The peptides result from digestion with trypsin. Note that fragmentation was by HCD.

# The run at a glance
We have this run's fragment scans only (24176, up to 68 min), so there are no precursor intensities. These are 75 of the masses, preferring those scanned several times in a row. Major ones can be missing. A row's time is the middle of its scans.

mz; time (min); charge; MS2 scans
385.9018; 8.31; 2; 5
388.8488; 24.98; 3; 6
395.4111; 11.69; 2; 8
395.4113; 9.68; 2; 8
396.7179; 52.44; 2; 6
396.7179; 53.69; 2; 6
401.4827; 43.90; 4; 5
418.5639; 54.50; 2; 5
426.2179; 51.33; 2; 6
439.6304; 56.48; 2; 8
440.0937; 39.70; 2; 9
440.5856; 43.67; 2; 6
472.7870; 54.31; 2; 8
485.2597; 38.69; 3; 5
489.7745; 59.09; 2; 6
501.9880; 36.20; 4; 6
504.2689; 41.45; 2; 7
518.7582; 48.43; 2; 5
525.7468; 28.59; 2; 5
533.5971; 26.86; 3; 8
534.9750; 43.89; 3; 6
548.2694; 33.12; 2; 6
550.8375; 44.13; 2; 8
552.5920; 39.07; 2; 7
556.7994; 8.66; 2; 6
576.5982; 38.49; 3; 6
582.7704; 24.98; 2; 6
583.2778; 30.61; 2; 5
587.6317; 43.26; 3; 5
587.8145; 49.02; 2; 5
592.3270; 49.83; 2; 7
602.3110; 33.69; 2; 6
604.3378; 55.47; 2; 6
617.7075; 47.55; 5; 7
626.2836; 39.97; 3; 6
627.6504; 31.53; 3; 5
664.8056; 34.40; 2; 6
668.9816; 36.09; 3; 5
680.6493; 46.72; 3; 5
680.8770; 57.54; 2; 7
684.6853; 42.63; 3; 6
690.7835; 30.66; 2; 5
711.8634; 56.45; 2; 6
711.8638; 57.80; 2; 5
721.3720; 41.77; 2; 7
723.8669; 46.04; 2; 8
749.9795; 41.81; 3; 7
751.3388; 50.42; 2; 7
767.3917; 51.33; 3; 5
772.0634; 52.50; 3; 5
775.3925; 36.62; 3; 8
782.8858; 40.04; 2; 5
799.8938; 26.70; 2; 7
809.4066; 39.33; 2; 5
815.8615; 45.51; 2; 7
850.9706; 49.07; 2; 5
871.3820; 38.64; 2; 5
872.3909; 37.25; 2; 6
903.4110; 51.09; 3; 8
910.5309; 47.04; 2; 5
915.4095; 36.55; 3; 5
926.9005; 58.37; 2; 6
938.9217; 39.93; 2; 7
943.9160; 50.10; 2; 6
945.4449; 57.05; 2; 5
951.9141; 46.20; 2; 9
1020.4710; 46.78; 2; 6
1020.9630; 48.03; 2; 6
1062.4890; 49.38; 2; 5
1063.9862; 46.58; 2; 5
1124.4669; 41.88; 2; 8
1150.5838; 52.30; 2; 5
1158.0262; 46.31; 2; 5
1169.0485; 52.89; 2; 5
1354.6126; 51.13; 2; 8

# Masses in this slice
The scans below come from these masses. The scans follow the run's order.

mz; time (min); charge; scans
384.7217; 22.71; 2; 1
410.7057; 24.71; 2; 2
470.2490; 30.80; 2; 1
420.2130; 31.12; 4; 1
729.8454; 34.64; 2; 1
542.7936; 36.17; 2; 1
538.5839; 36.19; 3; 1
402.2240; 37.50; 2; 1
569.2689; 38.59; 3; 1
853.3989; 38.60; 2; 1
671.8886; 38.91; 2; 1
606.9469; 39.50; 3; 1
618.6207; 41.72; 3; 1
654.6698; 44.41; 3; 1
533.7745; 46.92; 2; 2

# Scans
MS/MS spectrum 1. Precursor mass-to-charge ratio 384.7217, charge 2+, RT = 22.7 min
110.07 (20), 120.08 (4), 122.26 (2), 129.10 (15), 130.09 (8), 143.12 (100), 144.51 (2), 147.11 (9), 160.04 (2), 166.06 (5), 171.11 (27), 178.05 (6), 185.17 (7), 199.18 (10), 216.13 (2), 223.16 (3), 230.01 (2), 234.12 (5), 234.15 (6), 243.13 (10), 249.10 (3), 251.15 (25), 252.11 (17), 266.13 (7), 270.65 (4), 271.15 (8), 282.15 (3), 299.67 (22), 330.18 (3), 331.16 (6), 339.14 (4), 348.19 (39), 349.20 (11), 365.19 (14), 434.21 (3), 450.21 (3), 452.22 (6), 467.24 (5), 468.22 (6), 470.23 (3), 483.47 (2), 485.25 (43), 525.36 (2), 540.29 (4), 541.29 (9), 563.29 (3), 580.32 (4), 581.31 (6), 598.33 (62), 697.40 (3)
What it could be:
- AVLHNSK, 99%
Fragment assignments: 143.12 (a(2)), 598.33 (y(5)), 485.25 (y(4)), 348.19 (y(3)), 171.11 (b(2)), 251.15 (internal-LH), 299.67 (y(5)(2+)), 110.07 (immonium H), 252.11 (internal-HN), 129.10 (y(1)-H2O), 365.19 (internal-LHN), 243.13 (y(4)(2+)), 147.11 (y(1)), 130.09 (y(1)-NH3), 331.16 (y(3)-NH3), 452.22 (internal-LHNS), 234.15 (y(2)), 468.22 (y(4)-NH3), 581.31 (y(5)-NH3), 467.24 (y(4)-H2O), 234.12 (y(4)-H2O(2+)), 339.14 (internal-HNS), 580.32 (y(5)-H2O), 223.16 (internal-LH-CO), 330.18 (y(3)-H2O), 697.40 (y(6)), 216.13 (y(2)-H2O)

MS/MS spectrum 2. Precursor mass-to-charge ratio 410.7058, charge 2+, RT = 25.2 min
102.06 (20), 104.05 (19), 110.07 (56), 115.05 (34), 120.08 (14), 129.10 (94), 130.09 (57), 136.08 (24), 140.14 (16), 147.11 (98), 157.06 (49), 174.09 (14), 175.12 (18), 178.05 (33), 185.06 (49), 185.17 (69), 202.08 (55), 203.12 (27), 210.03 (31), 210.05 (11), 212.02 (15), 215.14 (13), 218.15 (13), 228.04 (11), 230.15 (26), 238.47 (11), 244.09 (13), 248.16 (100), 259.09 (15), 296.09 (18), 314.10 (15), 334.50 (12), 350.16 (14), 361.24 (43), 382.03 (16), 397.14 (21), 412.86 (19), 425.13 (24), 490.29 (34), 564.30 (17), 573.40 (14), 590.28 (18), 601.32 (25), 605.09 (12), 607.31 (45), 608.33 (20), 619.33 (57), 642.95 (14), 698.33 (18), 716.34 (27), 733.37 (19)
What it could be:
- SNEELTK, 95%
Fragment assignments: 248.16 (y(2)), 147.11 (y(1)), 129.10 (y(1)-H2O), 619.33 (y(5)), 130.09 (y(1)-NH3), 202.08 (b(2)), 185.06 (b(2)-NH3), 361.24 (y(3)), 490.29 (y(4)), 716.34 (y(6)-NH3), 230.15 (y(2)-H2O), 601.32 (y(5)-H2O), 102.06 (immonium E), 733.37 (y(6)), 314.10 (b(3)-NH3), 259.09 (internal-EE), 174.09 (a(2)), 244.09 (internal-NE), 215.14 (internal-LT)

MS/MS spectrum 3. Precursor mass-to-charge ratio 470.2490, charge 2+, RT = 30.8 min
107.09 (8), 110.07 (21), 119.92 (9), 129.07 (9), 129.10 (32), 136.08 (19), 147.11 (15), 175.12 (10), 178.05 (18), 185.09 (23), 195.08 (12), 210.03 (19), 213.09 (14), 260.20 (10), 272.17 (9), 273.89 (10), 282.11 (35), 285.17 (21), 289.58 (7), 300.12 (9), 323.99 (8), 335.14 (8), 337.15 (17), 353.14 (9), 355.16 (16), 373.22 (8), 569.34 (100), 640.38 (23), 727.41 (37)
What it could be:
- DPSAPVTPR, 99%
Fragment assignments: 569.34 (y(5)), 727.41 (y(7)), 282.11 (b(3)-H2O), 640.38 (y(6)), 185.09 (a(2)), 285.17 (y(5)(2+)), 213.09 (b(2)), 195.08 (b(2)-H2O), 175.12 (y(1)), 353.14 (b(4)-H2O), 300.12 (b(3)), 272.17 (y(2)), 373.22 (y(3))

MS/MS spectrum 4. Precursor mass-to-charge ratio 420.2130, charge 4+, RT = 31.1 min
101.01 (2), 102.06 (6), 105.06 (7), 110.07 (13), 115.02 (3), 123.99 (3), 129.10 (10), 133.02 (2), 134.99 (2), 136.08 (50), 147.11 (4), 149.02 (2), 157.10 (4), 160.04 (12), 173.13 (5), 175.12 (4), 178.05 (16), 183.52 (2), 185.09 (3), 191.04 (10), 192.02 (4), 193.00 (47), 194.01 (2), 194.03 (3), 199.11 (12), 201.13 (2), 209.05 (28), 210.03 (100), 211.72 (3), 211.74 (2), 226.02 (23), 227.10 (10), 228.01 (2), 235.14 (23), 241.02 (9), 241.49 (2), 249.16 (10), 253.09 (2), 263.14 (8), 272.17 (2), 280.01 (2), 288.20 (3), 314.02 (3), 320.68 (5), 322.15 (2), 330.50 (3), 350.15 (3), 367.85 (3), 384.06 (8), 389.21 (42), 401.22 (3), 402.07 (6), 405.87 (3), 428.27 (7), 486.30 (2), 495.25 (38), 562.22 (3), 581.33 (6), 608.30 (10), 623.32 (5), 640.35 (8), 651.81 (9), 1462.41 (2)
What it could be:
- VYLSPEPDHPDRPR, 99%
Fragment assignments: 136.08 (immonium Y), 389.21 (y(6)(2+)), 495.25 (y(8)(2+)), 235.14 (a(2)), 110.07 (immonium H), 608.30 (y(10)(2+)), 651.81 (y(11)(2+)), 263.14 (b(2)), 640.35 (y(5)), 428.27 (y(3)), 102.06 (immonium E), 320.68 (y(5)(2+)), 175.12 (y(1)), 330.50 (y(8)(3+)), 350.15 (internal-PDH), 405.87 (y(10)(3+)), 272.17 (y(2))

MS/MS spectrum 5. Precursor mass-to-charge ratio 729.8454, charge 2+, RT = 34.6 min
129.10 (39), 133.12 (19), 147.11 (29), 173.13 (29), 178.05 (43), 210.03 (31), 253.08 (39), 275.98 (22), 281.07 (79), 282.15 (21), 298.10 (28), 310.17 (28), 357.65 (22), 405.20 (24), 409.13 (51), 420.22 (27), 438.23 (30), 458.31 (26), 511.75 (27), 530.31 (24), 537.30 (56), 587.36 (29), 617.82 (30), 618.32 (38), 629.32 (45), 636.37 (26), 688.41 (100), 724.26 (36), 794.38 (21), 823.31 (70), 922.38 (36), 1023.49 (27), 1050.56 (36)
What it could be:
- C[+39.9949]HQSNNVVVQYK, 75%
Fragment assignments: 281.07 (b(2)), 823.31 (b(7)), 537.30 (y(4)), 409.13 (b(3)), 129.10 (y(1)-H2O), 253.08 (a(2)), 922.38 (b(8)), 1050.56 (y(9)), 438.23 (y(3)), 147.11 (y(1)), 310.17 (y(2)), 420.22 (y(3)-H2O), 636.37 (y(5))

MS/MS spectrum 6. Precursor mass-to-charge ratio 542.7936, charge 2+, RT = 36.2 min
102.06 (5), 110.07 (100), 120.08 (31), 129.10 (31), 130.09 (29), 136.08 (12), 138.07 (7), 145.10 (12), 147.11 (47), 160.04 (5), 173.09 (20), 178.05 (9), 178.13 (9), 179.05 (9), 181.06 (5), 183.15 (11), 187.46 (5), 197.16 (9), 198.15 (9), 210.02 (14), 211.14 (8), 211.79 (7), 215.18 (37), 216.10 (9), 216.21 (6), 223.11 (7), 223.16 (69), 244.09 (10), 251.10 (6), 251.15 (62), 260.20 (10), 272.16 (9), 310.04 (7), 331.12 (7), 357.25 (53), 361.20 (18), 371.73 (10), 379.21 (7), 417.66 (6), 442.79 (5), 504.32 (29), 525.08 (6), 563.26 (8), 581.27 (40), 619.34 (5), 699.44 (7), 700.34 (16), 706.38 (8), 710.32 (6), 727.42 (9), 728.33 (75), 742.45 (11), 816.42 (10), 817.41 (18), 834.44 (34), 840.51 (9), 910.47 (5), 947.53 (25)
What it could be:
- HLQSDFPLK, 99%
Fragment assignments: 110.07 (immonium H), 728.33 (b(6)), 223.16 (a(2)), 251.15 (b(2)), 357.25 (y(3)), 147.11 (y(1)), 581.27 (b(5)), 834.44 (y(7)), 120.08 (immonium F), 129.10 (y(1)-H2O), 504.32 (y(4)), 130.09 (y(1)-NH3), 947.53 (y(8)), 361.20 (b(3)-H2O), 817.41 (y(7)-NH3), 700.34 (a(6)), 183.15 (internal-PL-CO), 816.42 (y(7)-H2O), 260.20 (y(2)), 216.10 (internal-QS), 211.14 (internal-PL), 563.26 (b(5)-H2O), 706.38 (y(6)), 379.21 (b(3)), 710.32 (b(6)-H2O)

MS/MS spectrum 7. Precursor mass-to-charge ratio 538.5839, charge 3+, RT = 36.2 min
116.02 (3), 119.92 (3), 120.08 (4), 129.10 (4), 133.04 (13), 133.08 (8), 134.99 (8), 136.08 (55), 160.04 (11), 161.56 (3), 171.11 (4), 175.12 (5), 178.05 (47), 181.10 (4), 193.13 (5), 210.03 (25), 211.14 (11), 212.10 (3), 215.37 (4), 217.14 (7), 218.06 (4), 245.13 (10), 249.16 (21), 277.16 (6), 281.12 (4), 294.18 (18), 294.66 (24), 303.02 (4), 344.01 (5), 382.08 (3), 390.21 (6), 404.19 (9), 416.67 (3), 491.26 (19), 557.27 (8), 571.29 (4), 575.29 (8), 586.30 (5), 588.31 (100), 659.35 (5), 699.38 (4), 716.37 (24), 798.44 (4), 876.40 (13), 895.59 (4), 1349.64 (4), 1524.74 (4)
What it could be:
- LYGGPSYC[+57.0215]GAPTSQR, 99%
Fragment assignments: 588.31 (y(5)), 136.08 (immonium Y), 294.66 (y(5)(2+)), 716.37 (y(7)), 249.16 (a(2)), 491.26 (y(4)), 876.40 (y(8)), 133.04 (immonium C(cam)), 557.27 (b(6)-H2O), 575.29 (b(6)), 390.21 (y(3)), 277.16 (b(2)), 175.12 (y(1)), 659.35 (y(6)), 218.06 (internal-C[+57.0215]G), 212.10 (internal-GGP)

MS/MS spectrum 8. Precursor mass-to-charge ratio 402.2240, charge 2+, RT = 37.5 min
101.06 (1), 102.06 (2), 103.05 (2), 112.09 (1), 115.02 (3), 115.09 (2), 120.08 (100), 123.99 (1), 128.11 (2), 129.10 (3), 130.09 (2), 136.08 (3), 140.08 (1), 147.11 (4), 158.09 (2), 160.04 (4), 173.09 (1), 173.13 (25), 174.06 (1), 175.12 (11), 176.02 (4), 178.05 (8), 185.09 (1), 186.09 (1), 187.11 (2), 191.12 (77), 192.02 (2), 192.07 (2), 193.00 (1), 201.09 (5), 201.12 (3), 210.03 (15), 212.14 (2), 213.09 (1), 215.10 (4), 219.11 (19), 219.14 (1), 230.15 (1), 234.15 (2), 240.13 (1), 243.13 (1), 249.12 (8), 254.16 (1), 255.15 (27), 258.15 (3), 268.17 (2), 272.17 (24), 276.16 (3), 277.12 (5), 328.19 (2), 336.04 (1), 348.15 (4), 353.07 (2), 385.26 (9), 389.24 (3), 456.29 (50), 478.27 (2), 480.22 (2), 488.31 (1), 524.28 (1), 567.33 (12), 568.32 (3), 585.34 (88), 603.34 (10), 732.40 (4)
What it could be:
- AFEAIPR, 99%
Fragment assignments: 120.08 (immonium F), 585.34 (y(5)), 191.12 (a(2)), 456.29 (y(4)), 255.15 (y(2)-NH3), 272.17 (y(2)), 219.11 (b(2)), 567.33 (y(5)-H2O), 175.12 (y(1)), 385.26 (y(3)), 249.12 (internal-FE-CO), 277.12 (internal-FE), 201.09 (internal-EA), 732.40 (y(6)), 348.15 (b(3)), 102.06 (immonium E), 158.09 (y(1)-NH3), 112.09 (immonium R-NH3), 254.16 (y(2)-H2O), 173.09 (internal-EA-CO)

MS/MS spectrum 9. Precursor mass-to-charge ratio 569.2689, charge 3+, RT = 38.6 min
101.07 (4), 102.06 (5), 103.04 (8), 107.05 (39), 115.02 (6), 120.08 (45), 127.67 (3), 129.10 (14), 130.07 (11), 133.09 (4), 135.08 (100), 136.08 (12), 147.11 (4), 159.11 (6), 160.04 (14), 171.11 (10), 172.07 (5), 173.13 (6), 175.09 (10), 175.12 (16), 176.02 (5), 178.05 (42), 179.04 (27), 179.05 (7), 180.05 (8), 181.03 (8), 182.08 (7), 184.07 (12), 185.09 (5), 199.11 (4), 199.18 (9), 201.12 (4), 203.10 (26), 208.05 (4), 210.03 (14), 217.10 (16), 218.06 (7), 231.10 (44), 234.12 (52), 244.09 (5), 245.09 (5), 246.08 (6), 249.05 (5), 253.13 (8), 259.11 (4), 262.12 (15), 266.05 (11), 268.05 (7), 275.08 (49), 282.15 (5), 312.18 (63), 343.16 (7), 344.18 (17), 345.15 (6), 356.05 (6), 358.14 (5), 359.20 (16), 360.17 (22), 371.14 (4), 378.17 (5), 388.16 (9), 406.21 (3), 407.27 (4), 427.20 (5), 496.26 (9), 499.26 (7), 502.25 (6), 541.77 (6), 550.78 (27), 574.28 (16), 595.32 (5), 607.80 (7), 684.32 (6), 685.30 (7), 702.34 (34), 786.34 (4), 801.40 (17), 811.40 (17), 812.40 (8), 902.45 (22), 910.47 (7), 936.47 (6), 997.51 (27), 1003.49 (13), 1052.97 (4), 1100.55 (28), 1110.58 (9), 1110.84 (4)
What it could be:
- NFTENPTTVQFDHR, 99%
Fragment assignments: 312.18 (y(2)), 234.12 (a(2)), 120.08 (immonium F), 702.34 (y(5)), 1100.55 (y(9)), 550.78 (y(9)(2+)), 902.45 (y(7)), 801.40 (y(6)), 175.12 (y(1)), 574.28 (y(4)), 262.12 (b(2)), 1003.49 (y(8)), 343.16 (y(5)-NH3(2+)), 607.80 (y(10)(2+)), 685.30 (b(6)-H2O), 541.77 (y(9)-H2O(2+)), 502.25 (y(8)(2+)), 684.32 (y(5)-H2O), 427.20 (y(3)), 245.09 (b(2)-NH3), 102.06 (immonium E), 101.07 (immonium Q), 786.34 (b(7)-H2O)

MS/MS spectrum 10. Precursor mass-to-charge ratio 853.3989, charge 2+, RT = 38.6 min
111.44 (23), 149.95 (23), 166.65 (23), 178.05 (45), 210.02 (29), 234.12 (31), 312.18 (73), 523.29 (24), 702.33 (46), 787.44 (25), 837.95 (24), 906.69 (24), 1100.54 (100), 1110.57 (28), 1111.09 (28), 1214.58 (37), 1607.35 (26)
The same neutral mass as scan 9, at another charge and at about the same time. Shared peaks include that scan's y(2), y(5) and y(9).
What it could be:
- NFTENPTTVQFDHR, 90%
Fragment assignments: 1100.54 (y(9)), 312.18 (y(2)), 702.33 (y(5)), 1214.58 (y(10)), 234.12 (a(2))

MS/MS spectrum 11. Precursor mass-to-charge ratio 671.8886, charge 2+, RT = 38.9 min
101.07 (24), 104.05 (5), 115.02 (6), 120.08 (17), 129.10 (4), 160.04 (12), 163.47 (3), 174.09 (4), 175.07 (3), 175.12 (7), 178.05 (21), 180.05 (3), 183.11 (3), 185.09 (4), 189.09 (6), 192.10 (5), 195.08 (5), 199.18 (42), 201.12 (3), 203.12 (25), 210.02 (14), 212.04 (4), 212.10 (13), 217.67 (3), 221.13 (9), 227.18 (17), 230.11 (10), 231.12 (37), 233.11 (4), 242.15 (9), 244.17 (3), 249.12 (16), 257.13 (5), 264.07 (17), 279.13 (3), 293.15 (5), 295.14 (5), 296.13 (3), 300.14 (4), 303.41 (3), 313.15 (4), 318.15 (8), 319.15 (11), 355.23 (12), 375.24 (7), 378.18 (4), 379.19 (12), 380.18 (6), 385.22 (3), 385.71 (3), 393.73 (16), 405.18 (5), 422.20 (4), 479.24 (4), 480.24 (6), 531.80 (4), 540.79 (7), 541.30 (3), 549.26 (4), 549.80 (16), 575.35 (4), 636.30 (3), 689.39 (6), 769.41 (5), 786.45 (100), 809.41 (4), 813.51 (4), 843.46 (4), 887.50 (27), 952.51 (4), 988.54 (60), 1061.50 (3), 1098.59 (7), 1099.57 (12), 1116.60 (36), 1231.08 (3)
What it could be:
- IIQTTPNSITVR, 99%
Fragment assignments: 786.45 (y(7)), 988.54 (y(9)), 199.18 (a(2)), 1116.60 (y(10)), 887.50 (y(8)), 101.07 (immonium Q), 227.18 (b(2)), 393.73 (y(7)(2+)), 549.80 (y(10)-H2O(2+)), 212.10 (internal-PN), 1099.57 (y(10)-NH3), 355.23 (b(3)), 230.11 (internal-QT), 242.15 (internal-IQ), 1098.59 (y(10)-H2O), 175.12 (y(1)), 375.24 (y(3)), 689.39 (y(6)), 295.14 (internal-TPN-H2O), 769.41 (y(7)-NH3), 575.35 (y(5)), 313.15 (internal-TPN), 183.11 (internal-SI-H2O), 201.12 (internal-SI), 385.22 (y(7)-NH3(2+))

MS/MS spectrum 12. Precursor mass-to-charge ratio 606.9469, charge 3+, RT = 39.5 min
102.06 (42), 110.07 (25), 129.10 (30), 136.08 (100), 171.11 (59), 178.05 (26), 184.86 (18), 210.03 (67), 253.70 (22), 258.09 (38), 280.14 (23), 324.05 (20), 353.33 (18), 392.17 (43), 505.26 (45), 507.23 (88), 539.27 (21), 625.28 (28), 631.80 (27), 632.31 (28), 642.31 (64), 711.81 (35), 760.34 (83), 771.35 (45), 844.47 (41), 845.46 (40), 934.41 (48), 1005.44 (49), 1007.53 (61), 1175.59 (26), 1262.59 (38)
What it could be:
- IGEPC[+57.0215]SGLAYEHIC[+57.0215]GR, 99%
Fragment assignments: 136.08 (immonium Y), 507.23 (y(13)(3+)), 760.34 (y(13)(2+)), 642.31 (y(5)), 171.11 (b(2)), 1005.44 (y(8)), 934.41 (y(7)), 771.35 (y(6)), 505.26 (y(4)), 392.17 (y(3)), 102.06 (immonium E), 258.09 (internal-PC[+57.0215]), 1262.59 (y(11)), 711.81 (y(12)(2+)), 625.28 (y(5)-NH3), 631.80 (y(11)(2+)), 110.07 (immonium H)

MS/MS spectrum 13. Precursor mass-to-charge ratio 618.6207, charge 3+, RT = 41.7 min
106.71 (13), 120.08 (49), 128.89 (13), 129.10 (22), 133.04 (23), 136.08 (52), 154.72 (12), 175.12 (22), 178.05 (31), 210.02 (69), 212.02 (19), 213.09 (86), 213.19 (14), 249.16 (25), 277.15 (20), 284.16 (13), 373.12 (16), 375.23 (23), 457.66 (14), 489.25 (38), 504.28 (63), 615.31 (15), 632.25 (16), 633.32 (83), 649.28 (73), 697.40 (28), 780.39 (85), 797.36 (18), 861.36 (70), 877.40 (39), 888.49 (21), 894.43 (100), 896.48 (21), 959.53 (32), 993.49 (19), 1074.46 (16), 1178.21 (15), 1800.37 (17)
What it could be:
- KM[+15.9949]NVC[+57.0215]PDVNFEELSR, 99%
Fragment assignments: 894.43 (y(7)), 213.09 (internal-PD), 780.39 (y(6)), 633.32 (y(5)), 649.28 (b(5)), 861.36 (b(7)), 504.28 (y(4)), 120.08 (immonium F), 877.40 (y(7)-NH3), 489.25 (b(4)), 375.23 (y(3)), 133.04 (immonium C(cam)), 175.12 (y(1)), 993.49 (y(8)), 797.36 (b(7)-CH4SO), 632.25 (b(5)-NH3), 373.12 (internal-C[+57.0215]PD), 1074.46 (b(9)), 615.31 (y(5)-H2O)

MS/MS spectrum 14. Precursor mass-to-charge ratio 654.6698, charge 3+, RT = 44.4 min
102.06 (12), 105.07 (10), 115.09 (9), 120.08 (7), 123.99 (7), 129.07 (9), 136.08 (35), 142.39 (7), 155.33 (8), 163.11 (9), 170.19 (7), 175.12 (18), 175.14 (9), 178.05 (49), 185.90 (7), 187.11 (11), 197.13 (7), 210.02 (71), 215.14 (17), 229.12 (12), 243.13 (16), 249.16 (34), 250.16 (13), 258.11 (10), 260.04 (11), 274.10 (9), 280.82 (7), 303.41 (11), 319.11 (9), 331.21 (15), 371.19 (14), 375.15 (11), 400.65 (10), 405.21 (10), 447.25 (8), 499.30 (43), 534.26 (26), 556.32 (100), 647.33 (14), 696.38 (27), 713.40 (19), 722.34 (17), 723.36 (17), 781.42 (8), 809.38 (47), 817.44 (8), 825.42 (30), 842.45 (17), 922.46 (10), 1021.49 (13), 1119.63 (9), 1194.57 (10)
What it could be:
- YIQEITSADVERGPAGVR isolated at M+1, 40%
Fragment assignments: 556.32 (y(6)), 499.30 (y(5)), 136.08 (immonium Y), 249.16 (a(2)), 534.26 (b(4)), 175.12 (y(1)), 723.36 (b(13)-NH3(2+)), 331.21 (y(3)), 371.19 (internal-IQE), 647.33 (b(5)), 250.16 (y(5)(2+)), 1021.49 (b(9)), 102.06 (immonium E), 375.15 (internal-TSAD), 405.21 (b(3)), 274.10 (internal-SAD)

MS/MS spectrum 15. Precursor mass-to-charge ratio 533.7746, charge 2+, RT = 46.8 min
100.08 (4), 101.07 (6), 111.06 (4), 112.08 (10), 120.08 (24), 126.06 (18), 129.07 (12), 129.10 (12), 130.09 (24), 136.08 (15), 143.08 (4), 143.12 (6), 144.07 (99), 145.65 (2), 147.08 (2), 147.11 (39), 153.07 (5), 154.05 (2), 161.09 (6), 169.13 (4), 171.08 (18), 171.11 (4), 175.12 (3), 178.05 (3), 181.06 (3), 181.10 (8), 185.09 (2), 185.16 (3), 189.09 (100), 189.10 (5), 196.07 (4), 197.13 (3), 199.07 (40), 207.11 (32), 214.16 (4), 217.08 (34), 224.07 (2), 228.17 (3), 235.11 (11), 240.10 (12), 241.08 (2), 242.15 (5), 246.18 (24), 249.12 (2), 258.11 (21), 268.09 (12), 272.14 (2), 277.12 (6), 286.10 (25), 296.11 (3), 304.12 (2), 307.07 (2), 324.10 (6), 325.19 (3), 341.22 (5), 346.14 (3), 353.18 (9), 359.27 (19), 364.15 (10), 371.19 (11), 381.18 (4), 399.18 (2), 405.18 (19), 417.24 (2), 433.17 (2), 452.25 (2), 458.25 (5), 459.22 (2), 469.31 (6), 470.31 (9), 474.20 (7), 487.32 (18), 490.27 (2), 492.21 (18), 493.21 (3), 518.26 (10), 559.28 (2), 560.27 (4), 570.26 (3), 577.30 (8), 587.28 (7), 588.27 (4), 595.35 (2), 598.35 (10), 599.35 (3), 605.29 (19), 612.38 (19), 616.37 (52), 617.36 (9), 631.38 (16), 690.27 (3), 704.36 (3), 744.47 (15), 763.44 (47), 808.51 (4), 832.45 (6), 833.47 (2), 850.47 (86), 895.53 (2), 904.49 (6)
What it could be:
- DTSFEQLVK, 99%
Fragment assignments: 189.09 (a(2)), 850.47 (y(7)), 616.37 (y(5)), 763.44 (y(6)), 199.07 (b(2)-H2O), 147.11 (y(1)), 217.08 (b(2)), 207.11 (internal-SF-CO), 286.10 (b(3)-H2O), 246.18 (y(2)), 120.08 (immonium F), 130.09 (y(1)-NH3), 258.11 (internal-EQ), 405.18 (internal-FEQ), 359.27 (y(3)), 492.21 (internal-SFEQ), 487.32 (y(4)), 240.10 (internal-EQ-H2O), 129.10 (y(1)-H2O), 235.11 (internal-SF), 371.19 (internal-EQL), 598.35 (y(5)-H2O), 364.15 (internal-SFE), 518.26 (internal-FEQL), 353.18 (internal-EQL-H2O), 101.07 (immonium Q), 277.12 (internal-FE), 469.31 (y(4)-H2O), 832.45 (y(7)-H2O), 242.15 (internal-QL), 341.22 (internal-QLV), 214.16 (internal-QL-CO), 228.17 (y(2)-H2O), 346.14 (internal-SFE-H2O), 690.27 (b(6)-H2O), 249.12 (internal-FE-CO), 304.12 (b(3)), 433.17 (b(4)-H2O)

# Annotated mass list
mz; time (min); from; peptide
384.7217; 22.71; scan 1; AVLHNSK
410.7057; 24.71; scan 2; SNEELTK
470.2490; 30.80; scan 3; DPSAPVTPR
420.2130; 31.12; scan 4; VYLSPEPDHPDRPR
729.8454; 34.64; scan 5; C[+39.9949]HQSNNVVVQYK (uncertain)
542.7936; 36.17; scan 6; HLQSDFPLK
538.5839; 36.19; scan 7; LYGGPSYC[+57.0215]GAPTSQR
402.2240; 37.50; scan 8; AFEAIPR
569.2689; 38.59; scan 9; NFTENPTTVQFDHR
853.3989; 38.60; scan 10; NFTENPTTVQFDHR
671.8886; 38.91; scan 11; IIQTTPNSITVR
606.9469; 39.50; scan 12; IGEPC[+57.0215]SGLAYEHIC[+57.0215]GR
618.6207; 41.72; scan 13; KM[+15.9949]NVC[+57.0215]PDVNFEELSR
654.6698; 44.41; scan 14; YIQEITSADVERGPAGVR isolated at M+1 (only a guess)
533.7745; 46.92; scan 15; DTSFEQLVK